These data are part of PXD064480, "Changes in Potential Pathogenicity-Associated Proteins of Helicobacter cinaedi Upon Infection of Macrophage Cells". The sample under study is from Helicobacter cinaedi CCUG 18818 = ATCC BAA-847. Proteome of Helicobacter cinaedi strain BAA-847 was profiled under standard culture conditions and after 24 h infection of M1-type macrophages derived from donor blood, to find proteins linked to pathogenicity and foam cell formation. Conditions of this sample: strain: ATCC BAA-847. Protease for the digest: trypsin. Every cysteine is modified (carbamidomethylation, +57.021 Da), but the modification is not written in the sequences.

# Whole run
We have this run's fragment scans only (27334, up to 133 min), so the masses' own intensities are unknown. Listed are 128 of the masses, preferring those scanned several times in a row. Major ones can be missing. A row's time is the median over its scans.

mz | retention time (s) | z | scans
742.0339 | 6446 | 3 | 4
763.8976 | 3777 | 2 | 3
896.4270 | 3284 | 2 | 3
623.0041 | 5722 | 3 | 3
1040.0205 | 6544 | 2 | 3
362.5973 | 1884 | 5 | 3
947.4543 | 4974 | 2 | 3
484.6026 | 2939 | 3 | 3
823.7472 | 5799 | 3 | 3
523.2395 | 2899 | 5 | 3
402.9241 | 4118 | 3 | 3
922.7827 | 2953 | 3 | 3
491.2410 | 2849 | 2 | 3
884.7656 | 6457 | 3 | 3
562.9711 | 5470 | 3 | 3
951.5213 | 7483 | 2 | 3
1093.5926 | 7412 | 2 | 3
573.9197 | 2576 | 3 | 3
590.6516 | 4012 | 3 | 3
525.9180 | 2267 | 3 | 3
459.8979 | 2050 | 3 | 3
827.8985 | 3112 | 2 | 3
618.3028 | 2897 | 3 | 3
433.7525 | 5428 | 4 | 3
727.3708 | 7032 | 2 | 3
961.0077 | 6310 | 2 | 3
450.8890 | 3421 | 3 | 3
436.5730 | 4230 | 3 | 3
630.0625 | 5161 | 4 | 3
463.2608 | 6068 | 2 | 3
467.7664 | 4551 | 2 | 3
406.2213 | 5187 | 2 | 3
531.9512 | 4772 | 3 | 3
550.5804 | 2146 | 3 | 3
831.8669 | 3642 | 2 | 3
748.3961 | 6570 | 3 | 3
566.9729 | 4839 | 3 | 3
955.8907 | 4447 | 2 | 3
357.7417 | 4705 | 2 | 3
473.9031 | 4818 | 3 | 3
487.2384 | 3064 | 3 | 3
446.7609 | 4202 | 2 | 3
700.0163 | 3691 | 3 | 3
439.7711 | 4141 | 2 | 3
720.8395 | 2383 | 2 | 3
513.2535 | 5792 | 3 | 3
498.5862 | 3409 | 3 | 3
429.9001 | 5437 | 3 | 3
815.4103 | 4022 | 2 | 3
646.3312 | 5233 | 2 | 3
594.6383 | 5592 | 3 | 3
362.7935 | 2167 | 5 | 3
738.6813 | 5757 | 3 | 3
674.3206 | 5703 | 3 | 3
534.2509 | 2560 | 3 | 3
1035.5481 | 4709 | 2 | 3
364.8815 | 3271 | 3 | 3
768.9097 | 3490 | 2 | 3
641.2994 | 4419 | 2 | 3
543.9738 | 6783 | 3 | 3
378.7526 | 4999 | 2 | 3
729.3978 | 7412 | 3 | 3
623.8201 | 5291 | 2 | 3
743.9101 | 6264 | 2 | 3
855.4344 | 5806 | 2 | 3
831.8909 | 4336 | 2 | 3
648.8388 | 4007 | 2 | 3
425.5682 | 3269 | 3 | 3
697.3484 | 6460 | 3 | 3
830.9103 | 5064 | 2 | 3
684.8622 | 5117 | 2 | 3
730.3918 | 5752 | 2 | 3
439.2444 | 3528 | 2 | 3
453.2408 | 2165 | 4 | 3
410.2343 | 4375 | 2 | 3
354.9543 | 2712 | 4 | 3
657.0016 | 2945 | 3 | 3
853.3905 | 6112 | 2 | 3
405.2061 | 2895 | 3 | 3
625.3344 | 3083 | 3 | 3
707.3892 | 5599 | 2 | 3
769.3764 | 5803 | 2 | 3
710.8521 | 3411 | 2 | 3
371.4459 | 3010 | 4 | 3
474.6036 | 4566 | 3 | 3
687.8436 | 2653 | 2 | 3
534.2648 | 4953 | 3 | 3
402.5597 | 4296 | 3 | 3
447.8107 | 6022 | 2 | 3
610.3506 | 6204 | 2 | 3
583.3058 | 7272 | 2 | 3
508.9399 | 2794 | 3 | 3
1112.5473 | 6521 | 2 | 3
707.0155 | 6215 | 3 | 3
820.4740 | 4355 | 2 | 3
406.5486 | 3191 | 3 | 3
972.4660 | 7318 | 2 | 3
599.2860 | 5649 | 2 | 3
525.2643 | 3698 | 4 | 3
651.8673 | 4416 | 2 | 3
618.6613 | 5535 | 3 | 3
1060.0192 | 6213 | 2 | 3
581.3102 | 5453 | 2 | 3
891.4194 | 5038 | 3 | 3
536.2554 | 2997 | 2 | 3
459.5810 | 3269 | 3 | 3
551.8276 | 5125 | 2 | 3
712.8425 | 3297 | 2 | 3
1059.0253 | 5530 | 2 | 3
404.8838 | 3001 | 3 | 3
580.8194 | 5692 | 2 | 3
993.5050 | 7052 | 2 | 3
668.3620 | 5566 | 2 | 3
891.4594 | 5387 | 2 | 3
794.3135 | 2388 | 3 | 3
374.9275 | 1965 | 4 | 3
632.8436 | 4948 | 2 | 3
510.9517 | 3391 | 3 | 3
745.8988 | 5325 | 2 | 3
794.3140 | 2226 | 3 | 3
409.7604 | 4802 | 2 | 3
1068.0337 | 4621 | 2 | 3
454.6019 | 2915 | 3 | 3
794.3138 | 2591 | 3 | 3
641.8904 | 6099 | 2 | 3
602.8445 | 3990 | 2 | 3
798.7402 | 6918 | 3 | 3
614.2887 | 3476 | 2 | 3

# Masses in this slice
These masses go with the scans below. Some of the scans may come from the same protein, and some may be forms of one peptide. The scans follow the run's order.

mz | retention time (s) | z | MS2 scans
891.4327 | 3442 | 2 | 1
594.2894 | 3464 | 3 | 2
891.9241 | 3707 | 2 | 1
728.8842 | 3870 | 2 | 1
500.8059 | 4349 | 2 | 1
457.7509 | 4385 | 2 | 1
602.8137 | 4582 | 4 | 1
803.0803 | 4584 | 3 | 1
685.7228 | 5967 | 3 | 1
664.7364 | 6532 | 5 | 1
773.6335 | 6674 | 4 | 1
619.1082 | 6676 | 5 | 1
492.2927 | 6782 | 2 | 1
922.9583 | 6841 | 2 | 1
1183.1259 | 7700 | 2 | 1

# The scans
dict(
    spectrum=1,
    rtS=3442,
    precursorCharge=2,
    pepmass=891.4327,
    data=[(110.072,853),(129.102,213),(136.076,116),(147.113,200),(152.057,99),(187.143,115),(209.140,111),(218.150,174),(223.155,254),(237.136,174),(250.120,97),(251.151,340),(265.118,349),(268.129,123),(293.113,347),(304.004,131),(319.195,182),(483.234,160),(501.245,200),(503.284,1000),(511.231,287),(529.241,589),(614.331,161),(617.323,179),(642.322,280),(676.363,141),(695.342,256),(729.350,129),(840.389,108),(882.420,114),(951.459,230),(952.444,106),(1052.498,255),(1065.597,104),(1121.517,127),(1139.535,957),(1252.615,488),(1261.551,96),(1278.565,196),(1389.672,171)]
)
First choice: EYVHLSTGNYNPSTAK selected as M+1, almost certain, 99%
Identified fragments: 110.072 = imm(H), 129.102 = y1-H2O, 136.076 = imm(Y), 147.113 = y1, 209.140 = int(VH-CO), 218.150 = y2, 223.155 = int(HL-CO), 237.136 = int(VH), 251.151 = int(HL), 265.118 = a2, 293.113 = b2, 319.195 = y3, 501.245 = b9++, 503.284 = y5, 511.231 = b4-H2O, 529.241 = b4, 614.331 = a5, 617.323 = y6, 642.322 = b5, 695.342 = y13++, 729.350 = b6, 882.420 = parent-NH3++, 951.459 = y9, 1052.498 = y10, 1121.517 = y11-H2O, 1139.535 = y11, 1252.615 = y12, 1261.551 = b11-NH3, 1278.565 = b11, 1389.672 = y13

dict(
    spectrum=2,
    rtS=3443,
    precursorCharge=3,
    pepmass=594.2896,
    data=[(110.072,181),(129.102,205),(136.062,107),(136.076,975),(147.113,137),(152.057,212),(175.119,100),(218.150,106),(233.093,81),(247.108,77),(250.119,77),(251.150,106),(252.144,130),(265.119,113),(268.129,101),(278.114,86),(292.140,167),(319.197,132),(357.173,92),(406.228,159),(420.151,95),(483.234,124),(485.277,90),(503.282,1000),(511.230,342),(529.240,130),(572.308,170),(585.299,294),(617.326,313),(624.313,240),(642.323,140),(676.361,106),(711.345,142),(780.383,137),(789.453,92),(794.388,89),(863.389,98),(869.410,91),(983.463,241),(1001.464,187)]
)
First choice: EYVHLSTGNYNPSTAK, almost certain, 99%
Identified fragments: 110.072 = imm(H), 129.102 = y1-H2O, 136.076 = imm(Y), 147.113 = y1, 218.150 = y2, 250.119 = int(NY-CO), 251.150 = int(HL), 252.144 = y5++, 265.119 = b4++, 278.114 = int(NY), 319.197 = y3, 357.173 = int(PSTA), 406.228 = y4, 503.282 = y5, 511.230 = b4-H2O, 529.240 = b4, 617.326 = y6, 624.313 = b5-H2O, 642.323 = b5, 711.345 = b6-H2O, 780.383 = y7, 869.410 = b8-H2O, 983.463 = b9-H2O, 1001.464 = b9

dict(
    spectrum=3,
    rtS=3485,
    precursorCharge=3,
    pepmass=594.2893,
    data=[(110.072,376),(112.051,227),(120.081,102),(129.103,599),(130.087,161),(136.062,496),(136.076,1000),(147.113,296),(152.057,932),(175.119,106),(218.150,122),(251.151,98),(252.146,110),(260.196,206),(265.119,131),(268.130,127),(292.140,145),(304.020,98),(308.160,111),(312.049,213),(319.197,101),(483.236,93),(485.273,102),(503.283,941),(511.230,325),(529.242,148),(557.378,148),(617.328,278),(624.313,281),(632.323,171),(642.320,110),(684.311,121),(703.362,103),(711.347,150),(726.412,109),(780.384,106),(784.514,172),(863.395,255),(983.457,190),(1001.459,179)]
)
Same precursor as scan 2. The peaks in common include scan 2's b9, y1, y2, y3, y5, y5++, y6 and y7.
First choice: EYVHLSTGNYNPSTAK, almost certain, 99%
Identified fragments: 110.072 = imm(H), 129.103 = y1-H2O, 130.087 = y1-NH3, 136.076 = imm(Y), 147.113 = y1, 218.150 = y2, 251.151 = int(HL), 252.146 = y5++, 265.119 = b4++, 319.197 = y3, 485.273 = y5-H2O, 503.283 = y5, 511.230 = b4-H2O, 529.242 = b4, 617.328 = y6, 624.313 = b5-H2O, 642.320 = b5, 711.347 = b6-H2O, 780.384 = y7, 983.457 = b9-H2O, 1001.459 = b9

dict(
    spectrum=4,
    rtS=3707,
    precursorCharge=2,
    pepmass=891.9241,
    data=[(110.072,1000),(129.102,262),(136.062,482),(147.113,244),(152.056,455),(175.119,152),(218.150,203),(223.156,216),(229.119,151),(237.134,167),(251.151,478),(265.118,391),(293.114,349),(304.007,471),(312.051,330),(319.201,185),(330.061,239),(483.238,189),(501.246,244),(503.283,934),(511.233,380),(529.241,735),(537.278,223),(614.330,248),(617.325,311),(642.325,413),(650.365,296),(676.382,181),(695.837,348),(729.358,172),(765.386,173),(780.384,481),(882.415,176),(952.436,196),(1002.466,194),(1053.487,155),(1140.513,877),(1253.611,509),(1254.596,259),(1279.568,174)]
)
First choice: EYVHLSTGN(deam)YNPSTAK selected as M+1, highly likely, 90%
Identified fragments: 110.072 = imm(H), 129.102 = y1-H2O, 147.113 = y1, 218.150 = y2, 223.156 = int(HL-CO), 237.134 = int(VH), 251.151 = int(HL), 265.118 = a2, 293.114 = b2, 319.201 = y3, 501.246 = a4, 503.283 = y5, 511.233 = b4-H2O, 529.241 = b4, 614.330 = a5, 617.325 = y6, 642.325 = b5, 695.837 = y13++, 729.358 = b6, 780.384 = y7, 882.415 = parent-H2O++, 952.436 = y9, 1002.466 = b9, 1053.487 = y10, 1140.513 = y11, 1253.611 = y12, 1279.568 = b11

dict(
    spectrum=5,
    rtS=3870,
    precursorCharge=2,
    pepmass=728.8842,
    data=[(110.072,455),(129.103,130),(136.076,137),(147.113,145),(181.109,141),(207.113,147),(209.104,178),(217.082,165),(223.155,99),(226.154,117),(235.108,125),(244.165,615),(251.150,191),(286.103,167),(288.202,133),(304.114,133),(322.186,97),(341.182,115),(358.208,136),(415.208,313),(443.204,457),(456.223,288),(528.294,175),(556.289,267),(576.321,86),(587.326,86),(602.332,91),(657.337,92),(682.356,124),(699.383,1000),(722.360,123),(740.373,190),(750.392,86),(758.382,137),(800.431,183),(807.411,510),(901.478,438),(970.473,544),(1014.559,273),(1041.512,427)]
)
First choice: AYAHLTTPPFNPK, almost certain, 99%
Identified fragments: 110.072 = imm(H), 129.103 = y1-H2O, 136.076 = imm(Y), 147.113 = y1, 181.109 = int(AH-CO), 207.113 = a2, 209.104 = int(AH), 223.155 = int(HL-CO), 226.154 = y2-H2O, 235.108 = b2, 244.165 = y2, 251.150 = int(HL), 322.186 = int(AHL), 341.182 = y3-NH3, 358.208 = y3, 415.208 = a4, 443.204 = b4, 456.223 = int(PPFN), 528.294 = a5, 556.289 = b5, 602.332 = y5, 657.337 = b6, 682.356 = y6-NH3, 699.383 = y6, 740.373 = b7-H2O, 758.382 = b7, 800.431 = y7, 901.478 = y8, 1014.559 = y9

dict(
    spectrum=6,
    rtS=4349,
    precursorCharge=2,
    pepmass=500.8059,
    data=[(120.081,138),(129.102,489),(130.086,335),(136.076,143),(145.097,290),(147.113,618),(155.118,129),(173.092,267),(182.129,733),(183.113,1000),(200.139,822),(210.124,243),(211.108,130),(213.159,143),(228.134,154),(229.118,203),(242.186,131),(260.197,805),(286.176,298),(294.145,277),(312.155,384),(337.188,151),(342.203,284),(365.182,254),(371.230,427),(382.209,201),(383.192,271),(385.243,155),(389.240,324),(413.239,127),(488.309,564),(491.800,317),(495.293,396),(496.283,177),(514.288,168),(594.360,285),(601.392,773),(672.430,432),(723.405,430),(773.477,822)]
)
First choice: QVTALVELK, almost certain, 99%
Identified fragments: 129.102 = y1-H2O, 130.086 = y1-NH3, 145.097 = int(TA-CO), 147.113 = y1, 173.092 = int(TA), 200.139 = a2, 210.124 = b2-H2O, 211.108 = b2-NH3, 213.159 = int(LV), 228.134 = b2, 229.118 = int(VE), 242.186 = y2-H2O, 260.197 = y2, 286.176 = int(TAL), 312.155 = b3-NH3, 342.203 = int(LVE), 371.230 = y3-H2O, 382.209 = b4-H2O, 383.192 = b4-NH3, 385.243 = int(VTAL), 389.240 = y3, 413.239 = int(ALVE), 488.309 = y4, 491.800 = parent-H2O++, 495.293 = b5-H2O, 594.360 = b6-H2O, 601.392 = y5, 672.430 = y6, 723.405 = b7-H2O, 773.477 = y7

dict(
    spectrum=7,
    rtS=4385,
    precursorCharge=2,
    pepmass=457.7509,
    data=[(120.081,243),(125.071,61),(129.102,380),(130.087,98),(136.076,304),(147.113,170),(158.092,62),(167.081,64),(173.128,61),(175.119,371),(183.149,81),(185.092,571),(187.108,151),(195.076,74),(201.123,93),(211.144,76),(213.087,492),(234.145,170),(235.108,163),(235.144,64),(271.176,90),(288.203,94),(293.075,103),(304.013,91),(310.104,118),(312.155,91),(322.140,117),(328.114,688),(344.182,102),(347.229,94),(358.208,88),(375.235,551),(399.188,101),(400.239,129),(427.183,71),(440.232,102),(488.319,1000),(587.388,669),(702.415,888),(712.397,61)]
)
First choice: DPDVLSIR, almost certain, 99%
Identified fragments: 158.092 = y1-NH3, 173.128 = int(LS-CO), 175.119 = y1, 185.092 = a2, 195.076 = b2-H2O, 201.123 = int(LS), 213.087 = b2, 271.176 = y2-NH3, 288.203 = y2, 310.104 = b3-H2O, 312.155 = int(PDV), 328.114 = b3, 358.208 = y3-NH3, 375.235 = y3, 399.188 = a4, 400.239 = y7++, 427.183 = b4, 488.319 = y4, 587.388 = y5, 702.415 = y6

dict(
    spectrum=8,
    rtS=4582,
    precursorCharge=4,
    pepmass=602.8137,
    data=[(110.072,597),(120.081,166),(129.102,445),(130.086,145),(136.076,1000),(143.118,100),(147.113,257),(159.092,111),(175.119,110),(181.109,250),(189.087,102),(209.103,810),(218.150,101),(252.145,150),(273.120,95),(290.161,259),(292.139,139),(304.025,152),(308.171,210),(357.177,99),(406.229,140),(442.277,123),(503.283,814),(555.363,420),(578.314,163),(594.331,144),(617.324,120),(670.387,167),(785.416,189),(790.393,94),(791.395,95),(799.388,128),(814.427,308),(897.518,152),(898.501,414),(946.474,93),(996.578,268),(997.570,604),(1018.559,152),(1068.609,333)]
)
First choice: IGNTLKEYVHLSTGNYNPSTAK selected as M+1, highly likely, 90%
Identified fragments: 110.072 = imm(H), 129.102 = y1-H2O, 130.086 = y1-NH3, 136.076 = imm(Y), 143.118 = a2, 147.113 = y1, 189.087 = int(ST), 218.150 = y2, 252.145 = y5++, 273.120 = int(GNT), 357.177 = int(PSTA), 406.229 = y4, 503.283 = y5, 578.314 = b10++, 617.324 = y6, 814.427 = b15++, 1018.559 = b9

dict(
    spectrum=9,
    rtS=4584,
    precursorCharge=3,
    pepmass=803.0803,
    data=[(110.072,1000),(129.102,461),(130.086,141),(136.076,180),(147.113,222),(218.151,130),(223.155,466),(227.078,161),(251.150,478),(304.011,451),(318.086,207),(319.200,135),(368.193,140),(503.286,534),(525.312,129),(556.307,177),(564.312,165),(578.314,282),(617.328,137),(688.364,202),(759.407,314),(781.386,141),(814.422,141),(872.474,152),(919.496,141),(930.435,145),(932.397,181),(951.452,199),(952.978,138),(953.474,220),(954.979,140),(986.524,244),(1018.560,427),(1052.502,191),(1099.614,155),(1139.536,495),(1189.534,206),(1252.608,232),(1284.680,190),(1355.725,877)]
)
Against scan 2, this peptide measures about 626.37 Da heavier. The peaks in common include scan 2's y1, y2, y3, y5 and y6. Shifted by that mass, divided by the ion's charge: that scan's b4++ to 578.314 (b10++ here).
First choice: IGNTLKEYVHLSTGNYNPSTAK, almost certain, 99%
Identified fragments: 110.072 = imm(H), 129.102 = y1-H2O, 130.086 = y1-NH3, 136.076 = imm(Y), 147.113 = y1, 218.151 = y2, 223.155 = int(HL-CO), 251.150 = int(HL), 319.200 = y3, 368.193 = b4-H2O, 503.286 = y5, 578.314 = b10++, 617.328 = y6, 814.422 = b15++, 919.496 = b8, 951.452 = y9, 952.978 = b17++, 953.474 = b17++ 13C, 954.979 = y17++, 1018.560 = b9, 1052.502 = y10, 1139.536 = y11, 1252.608 = y12, 1355.725 = b12

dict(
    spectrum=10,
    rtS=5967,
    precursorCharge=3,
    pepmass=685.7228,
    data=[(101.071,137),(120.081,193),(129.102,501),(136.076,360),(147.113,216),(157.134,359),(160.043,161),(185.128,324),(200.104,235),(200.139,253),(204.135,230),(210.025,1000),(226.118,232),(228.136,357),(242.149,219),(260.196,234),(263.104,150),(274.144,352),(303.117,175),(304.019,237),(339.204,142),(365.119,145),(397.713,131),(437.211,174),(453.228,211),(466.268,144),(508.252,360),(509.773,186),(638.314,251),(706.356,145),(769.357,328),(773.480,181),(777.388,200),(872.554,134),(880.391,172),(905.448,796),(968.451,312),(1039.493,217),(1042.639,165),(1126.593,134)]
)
First choice: ALIQAAENN(deam)KQVTALVELK selected as M+1, less likely, 30%; else ALIQAAEN(deam)NKQVTALVELK selected as M+1, less likely, 30%; else ALIQAAENNKQ(deam)VTALVELK selected as M+1, less likely, 5%; else ALIQ(deam)AAENNKQVTALVELK selected as M+1, less likely, 5%
Identified fragments for the first candidate: 101.071 = imm(Q), 129.102 = y1-H2O, 147.113 = y1, 157.134 = a2, 185.128 = b2, 260.196 = y2, 773.480 = y7, 872.554 = y8

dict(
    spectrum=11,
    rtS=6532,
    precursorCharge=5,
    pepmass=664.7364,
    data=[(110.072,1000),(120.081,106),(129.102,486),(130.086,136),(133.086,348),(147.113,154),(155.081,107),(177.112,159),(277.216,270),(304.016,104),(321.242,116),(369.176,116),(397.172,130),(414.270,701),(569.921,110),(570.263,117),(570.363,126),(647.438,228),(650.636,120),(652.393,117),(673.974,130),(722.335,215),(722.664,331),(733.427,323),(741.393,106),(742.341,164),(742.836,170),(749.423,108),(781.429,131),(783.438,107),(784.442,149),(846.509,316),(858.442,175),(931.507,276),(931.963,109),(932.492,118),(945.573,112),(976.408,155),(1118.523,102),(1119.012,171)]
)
First choice: ARFDEENNLHWAHSLESAGAHVIYGVPGLK selected as M+2, highly likely, 90%
Identified fragments: 110.072 = imm(H), 120.081 = imm(F), 129.102 = y1-H2O, 130.086 = y1-NH3, 147.113 = y1, 155.081 = int(PG), 414.270 = y4, 569.921 = b14+++, 570.363 = y6, 650.636 = b16+++, 722.335 = b19+++, 722.664 = b19+++ 13C, 733.427 = y7, 742.341 = b12++, 781.429 = y22+++, 846.509 = y8, 945.573 = y9, 976.408 = b8, 1118.523 = b20++

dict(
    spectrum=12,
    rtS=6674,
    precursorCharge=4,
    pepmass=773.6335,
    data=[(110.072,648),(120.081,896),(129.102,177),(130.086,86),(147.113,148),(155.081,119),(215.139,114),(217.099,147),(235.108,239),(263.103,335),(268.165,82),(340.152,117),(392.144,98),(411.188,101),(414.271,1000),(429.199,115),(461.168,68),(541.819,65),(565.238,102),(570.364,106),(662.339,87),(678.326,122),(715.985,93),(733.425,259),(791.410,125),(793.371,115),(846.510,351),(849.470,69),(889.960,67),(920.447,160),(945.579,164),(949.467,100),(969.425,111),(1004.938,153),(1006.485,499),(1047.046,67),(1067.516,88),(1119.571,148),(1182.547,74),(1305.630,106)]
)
First choice: FDEENNLHWAHSLESAGAHVIYGVPGLK selected as M+1, highly likely, 90%
Identified fragments: 110.072 = imm(H), 120.081 = imm(F), 129.102 = y1-H2O, 130.086 = y1-NH3, 147.113 = y1, 155.081 = int(PG), 235.108 = a2, 263.103 = b2, 268.165 = int(PGL), 392.144 = b3, 414.271 = y4, 541.819 = y10++, 570.364 = y6, 715.985 = b19+++, 733.425 = y7, 846.510 = y8, 849.470 = y17++, 945.579 = y9, 969.425 = b17++, 1004.938 = b18++

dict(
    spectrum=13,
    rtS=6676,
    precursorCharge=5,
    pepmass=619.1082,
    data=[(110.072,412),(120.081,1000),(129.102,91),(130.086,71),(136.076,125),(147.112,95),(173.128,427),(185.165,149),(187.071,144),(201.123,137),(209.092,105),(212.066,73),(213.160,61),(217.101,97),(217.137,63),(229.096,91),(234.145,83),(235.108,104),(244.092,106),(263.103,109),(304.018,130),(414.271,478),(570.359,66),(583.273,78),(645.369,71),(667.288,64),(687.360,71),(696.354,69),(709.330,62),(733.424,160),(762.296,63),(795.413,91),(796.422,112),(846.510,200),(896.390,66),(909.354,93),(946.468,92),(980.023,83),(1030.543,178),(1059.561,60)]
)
First choice: FDEENNLHWAHSLESAGAHVIYGVPGLK selected as M+1, about even, 60%
Identified fragments: 110.072 = imm(H), 120.081 = imm(F), 129.102 = y1-H2O, 130.086 = y1-NH3, 136.076 = imm(Y), 147.112 = y1, 173.128 = int(SL-CO), 185.165 = int(VI-CO), 201.123 = int(SL), 213.160 = int(VI), 235.108 = a2, 244.092 = int(EN), 263.103 = b2, 414.271 = y4, 570.359 = y6, 733.424 = y7, 846.510 = y8, 896.390 = b15-H2O++

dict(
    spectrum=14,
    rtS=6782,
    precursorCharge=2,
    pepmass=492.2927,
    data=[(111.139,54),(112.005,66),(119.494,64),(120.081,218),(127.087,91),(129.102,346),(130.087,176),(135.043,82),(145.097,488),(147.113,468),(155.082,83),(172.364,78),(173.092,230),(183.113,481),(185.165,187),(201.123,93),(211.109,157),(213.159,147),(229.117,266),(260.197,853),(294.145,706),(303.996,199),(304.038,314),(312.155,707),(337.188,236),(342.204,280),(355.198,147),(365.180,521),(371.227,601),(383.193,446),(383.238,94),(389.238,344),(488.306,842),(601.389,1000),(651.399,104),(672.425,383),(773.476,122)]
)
Relative to scan 6, this peptide measures about 17.03 Da lighter. The peaks in common include scan 6's y1, y2, y3, y4, y5, y6 and y7. Shifted by that mass: scan 6's b2 to 211.109.
First choice: (pyro)-QVTALVELK, almost certain, 99%
Identified fragments: 129.102 = y1-H2O, 130.087 = y1-NH3, 145.097 = int(TA-CO), 147.113 = y1, 155.082 = int(TA-H2O), 173.092 = int(TA), 183.113 = a2, 185.165 = int(LV-CO), 201.123 = int(VT), 211.109 = b2, 213.159 = int(LV), 229.117 = int(VE), 260.197 = y2, 294.145 = b3-H2O, 312.155 = b3, 342.204 = int(LVE), 355.198 = a4, 365.180 = b4-H2O, 371.227 = y3-H2O, 383.193 = b4, 389.238 = y3, 488.306 = y4, 601.389 = y5, 672.425 = y6, 773.476 = y7

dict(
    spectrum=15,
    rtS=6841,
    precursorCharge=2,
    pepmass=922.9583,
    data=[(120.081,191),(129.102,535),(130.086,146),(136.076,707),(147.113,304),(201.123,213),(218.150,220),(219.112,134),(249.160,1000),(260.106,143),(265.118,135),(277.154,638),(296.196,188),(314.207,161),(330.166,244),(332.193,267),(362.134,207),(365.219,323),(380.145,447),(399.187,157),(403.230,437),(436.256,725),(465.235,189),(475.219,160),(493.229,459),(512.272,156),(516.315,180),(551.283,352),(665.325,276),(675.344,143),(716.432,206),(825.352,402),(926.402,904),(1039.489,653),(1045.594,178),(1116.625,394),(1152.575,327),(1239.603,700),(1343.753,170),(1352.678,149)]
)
First choice: IYTDISLLTCNN(deam)AFAK, highly likely, 95%
Identified fragments: 120.081 = imm(F), 129.102 = y1-H2O, 130.086 = y1-NH3, 136.076 = imm(Y), 147.113 = y1, 201.123 = y2-NH3, 218.150 = y2, 219.112 = int(AF), 249.160 = a2, 265.118 = int(YT), 277.154 = b2, 296.196 = int(ISL-H2O), 314.207 = int(ISL), 330.166 = int(TDI), 362.134 = int(YTD-H2O), 365.219 = y3, 380.145 = int(YTD), 436.256 = y4, 465.235 = a4, 475.219 = b4-H2O, 493.229 = b4, 551.283 = y5, 665.325 = y6, 825.352 = y7, 926.402 = y8, 1039.489 = y9, 1152.575 = y10, 1239.603 = y11, 1352.678 = y12

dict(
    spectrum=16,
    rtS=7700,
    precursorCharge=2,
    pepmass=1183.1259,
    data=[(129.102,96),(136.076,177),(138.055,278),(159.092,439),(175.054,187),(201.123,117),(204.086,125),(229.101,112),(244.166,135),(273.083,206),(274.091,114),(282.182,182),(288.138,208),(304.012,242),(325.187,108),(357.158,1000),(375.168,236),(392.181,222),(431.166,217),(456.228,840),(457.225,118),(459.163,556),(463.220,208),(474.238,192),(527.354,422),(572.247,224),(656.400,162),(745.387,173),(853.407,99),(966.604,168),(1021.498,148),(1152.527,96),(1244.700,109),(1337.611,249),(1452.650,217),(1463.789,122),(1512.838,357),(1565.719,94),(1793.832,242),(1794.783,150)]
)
First choice: DIYAYNIPLNLSGLWELVGSK, about even, 60%
Identified fragments: 129.102 = y1-H2O, 136.076 = imm(Y), 159.092 = imm(W), 201.123 = a2, 392.181 = b3, 463.220 = b4, 853.407 = b7, 1512.838 = y14

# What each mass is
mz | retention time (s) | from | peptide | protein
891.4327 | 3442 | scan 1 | EYVHLSTGNYNPSTAK selected as M+1 | ppk
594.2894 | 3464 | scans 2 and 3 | EYVHLSTGNYNPSTAK | ppk
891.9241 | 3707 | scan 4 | EYVHLSTGN(deam)YNPSTAK selected as M+1 | ppk
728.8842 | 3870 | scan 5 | AYAHLTTPPFNPK | ppk
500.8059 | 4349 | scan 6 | QVTALVELK | ppk
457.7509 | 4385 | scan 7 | DPDVLSIR | ppk
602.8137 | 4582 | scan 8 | IGNTLKEYVHLSTGNYNPSTAK selected as M+1 | ppk
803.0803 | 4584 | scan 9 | IGNTLKEYVHLSTGNYNPSTAK | ppk
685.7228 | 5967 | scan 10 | ALIQAAENN(deam)KQVTALVELK selected as M+1 (only a guess) | ppk, if the peptide is right
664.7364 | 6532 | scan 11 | ARFDEENNLHWAHSLESAGAHVIYGVPGLK selected as M+2 | ppk
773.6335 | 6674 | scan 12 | FDEENNLHWAHSLESAGAHVIYGVPGLK selected as M+1 | ppk
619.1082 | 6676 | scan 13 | FDEENNLHWAHSLESAGAHVIYGVPGLK selected as M+1 (uncertain) | ppk, if the peptide is right
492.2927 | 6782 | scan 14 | (pyro)-QVTALVELK | ppk
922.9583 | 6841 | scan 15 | IYTDISLLTCNN(deam)AFAK | ppk
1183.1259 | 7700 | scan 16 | DIYAYNIPLNLSGLWELVGSK (uncertain) | ppk, if the peptide is right

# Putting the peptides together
- Scans 1, 2, 3, 4, 5, 6, 7, 8, 9, 11, 12, 14 and 15: 8 peptides of Polyphosphate kinase (ppk, A0AAI8MNP2). These scans cover residues 302-314, 356-363, 388-426 and 438-475 of its 697 residues. Scans 10, 13 and 16 may belong here too.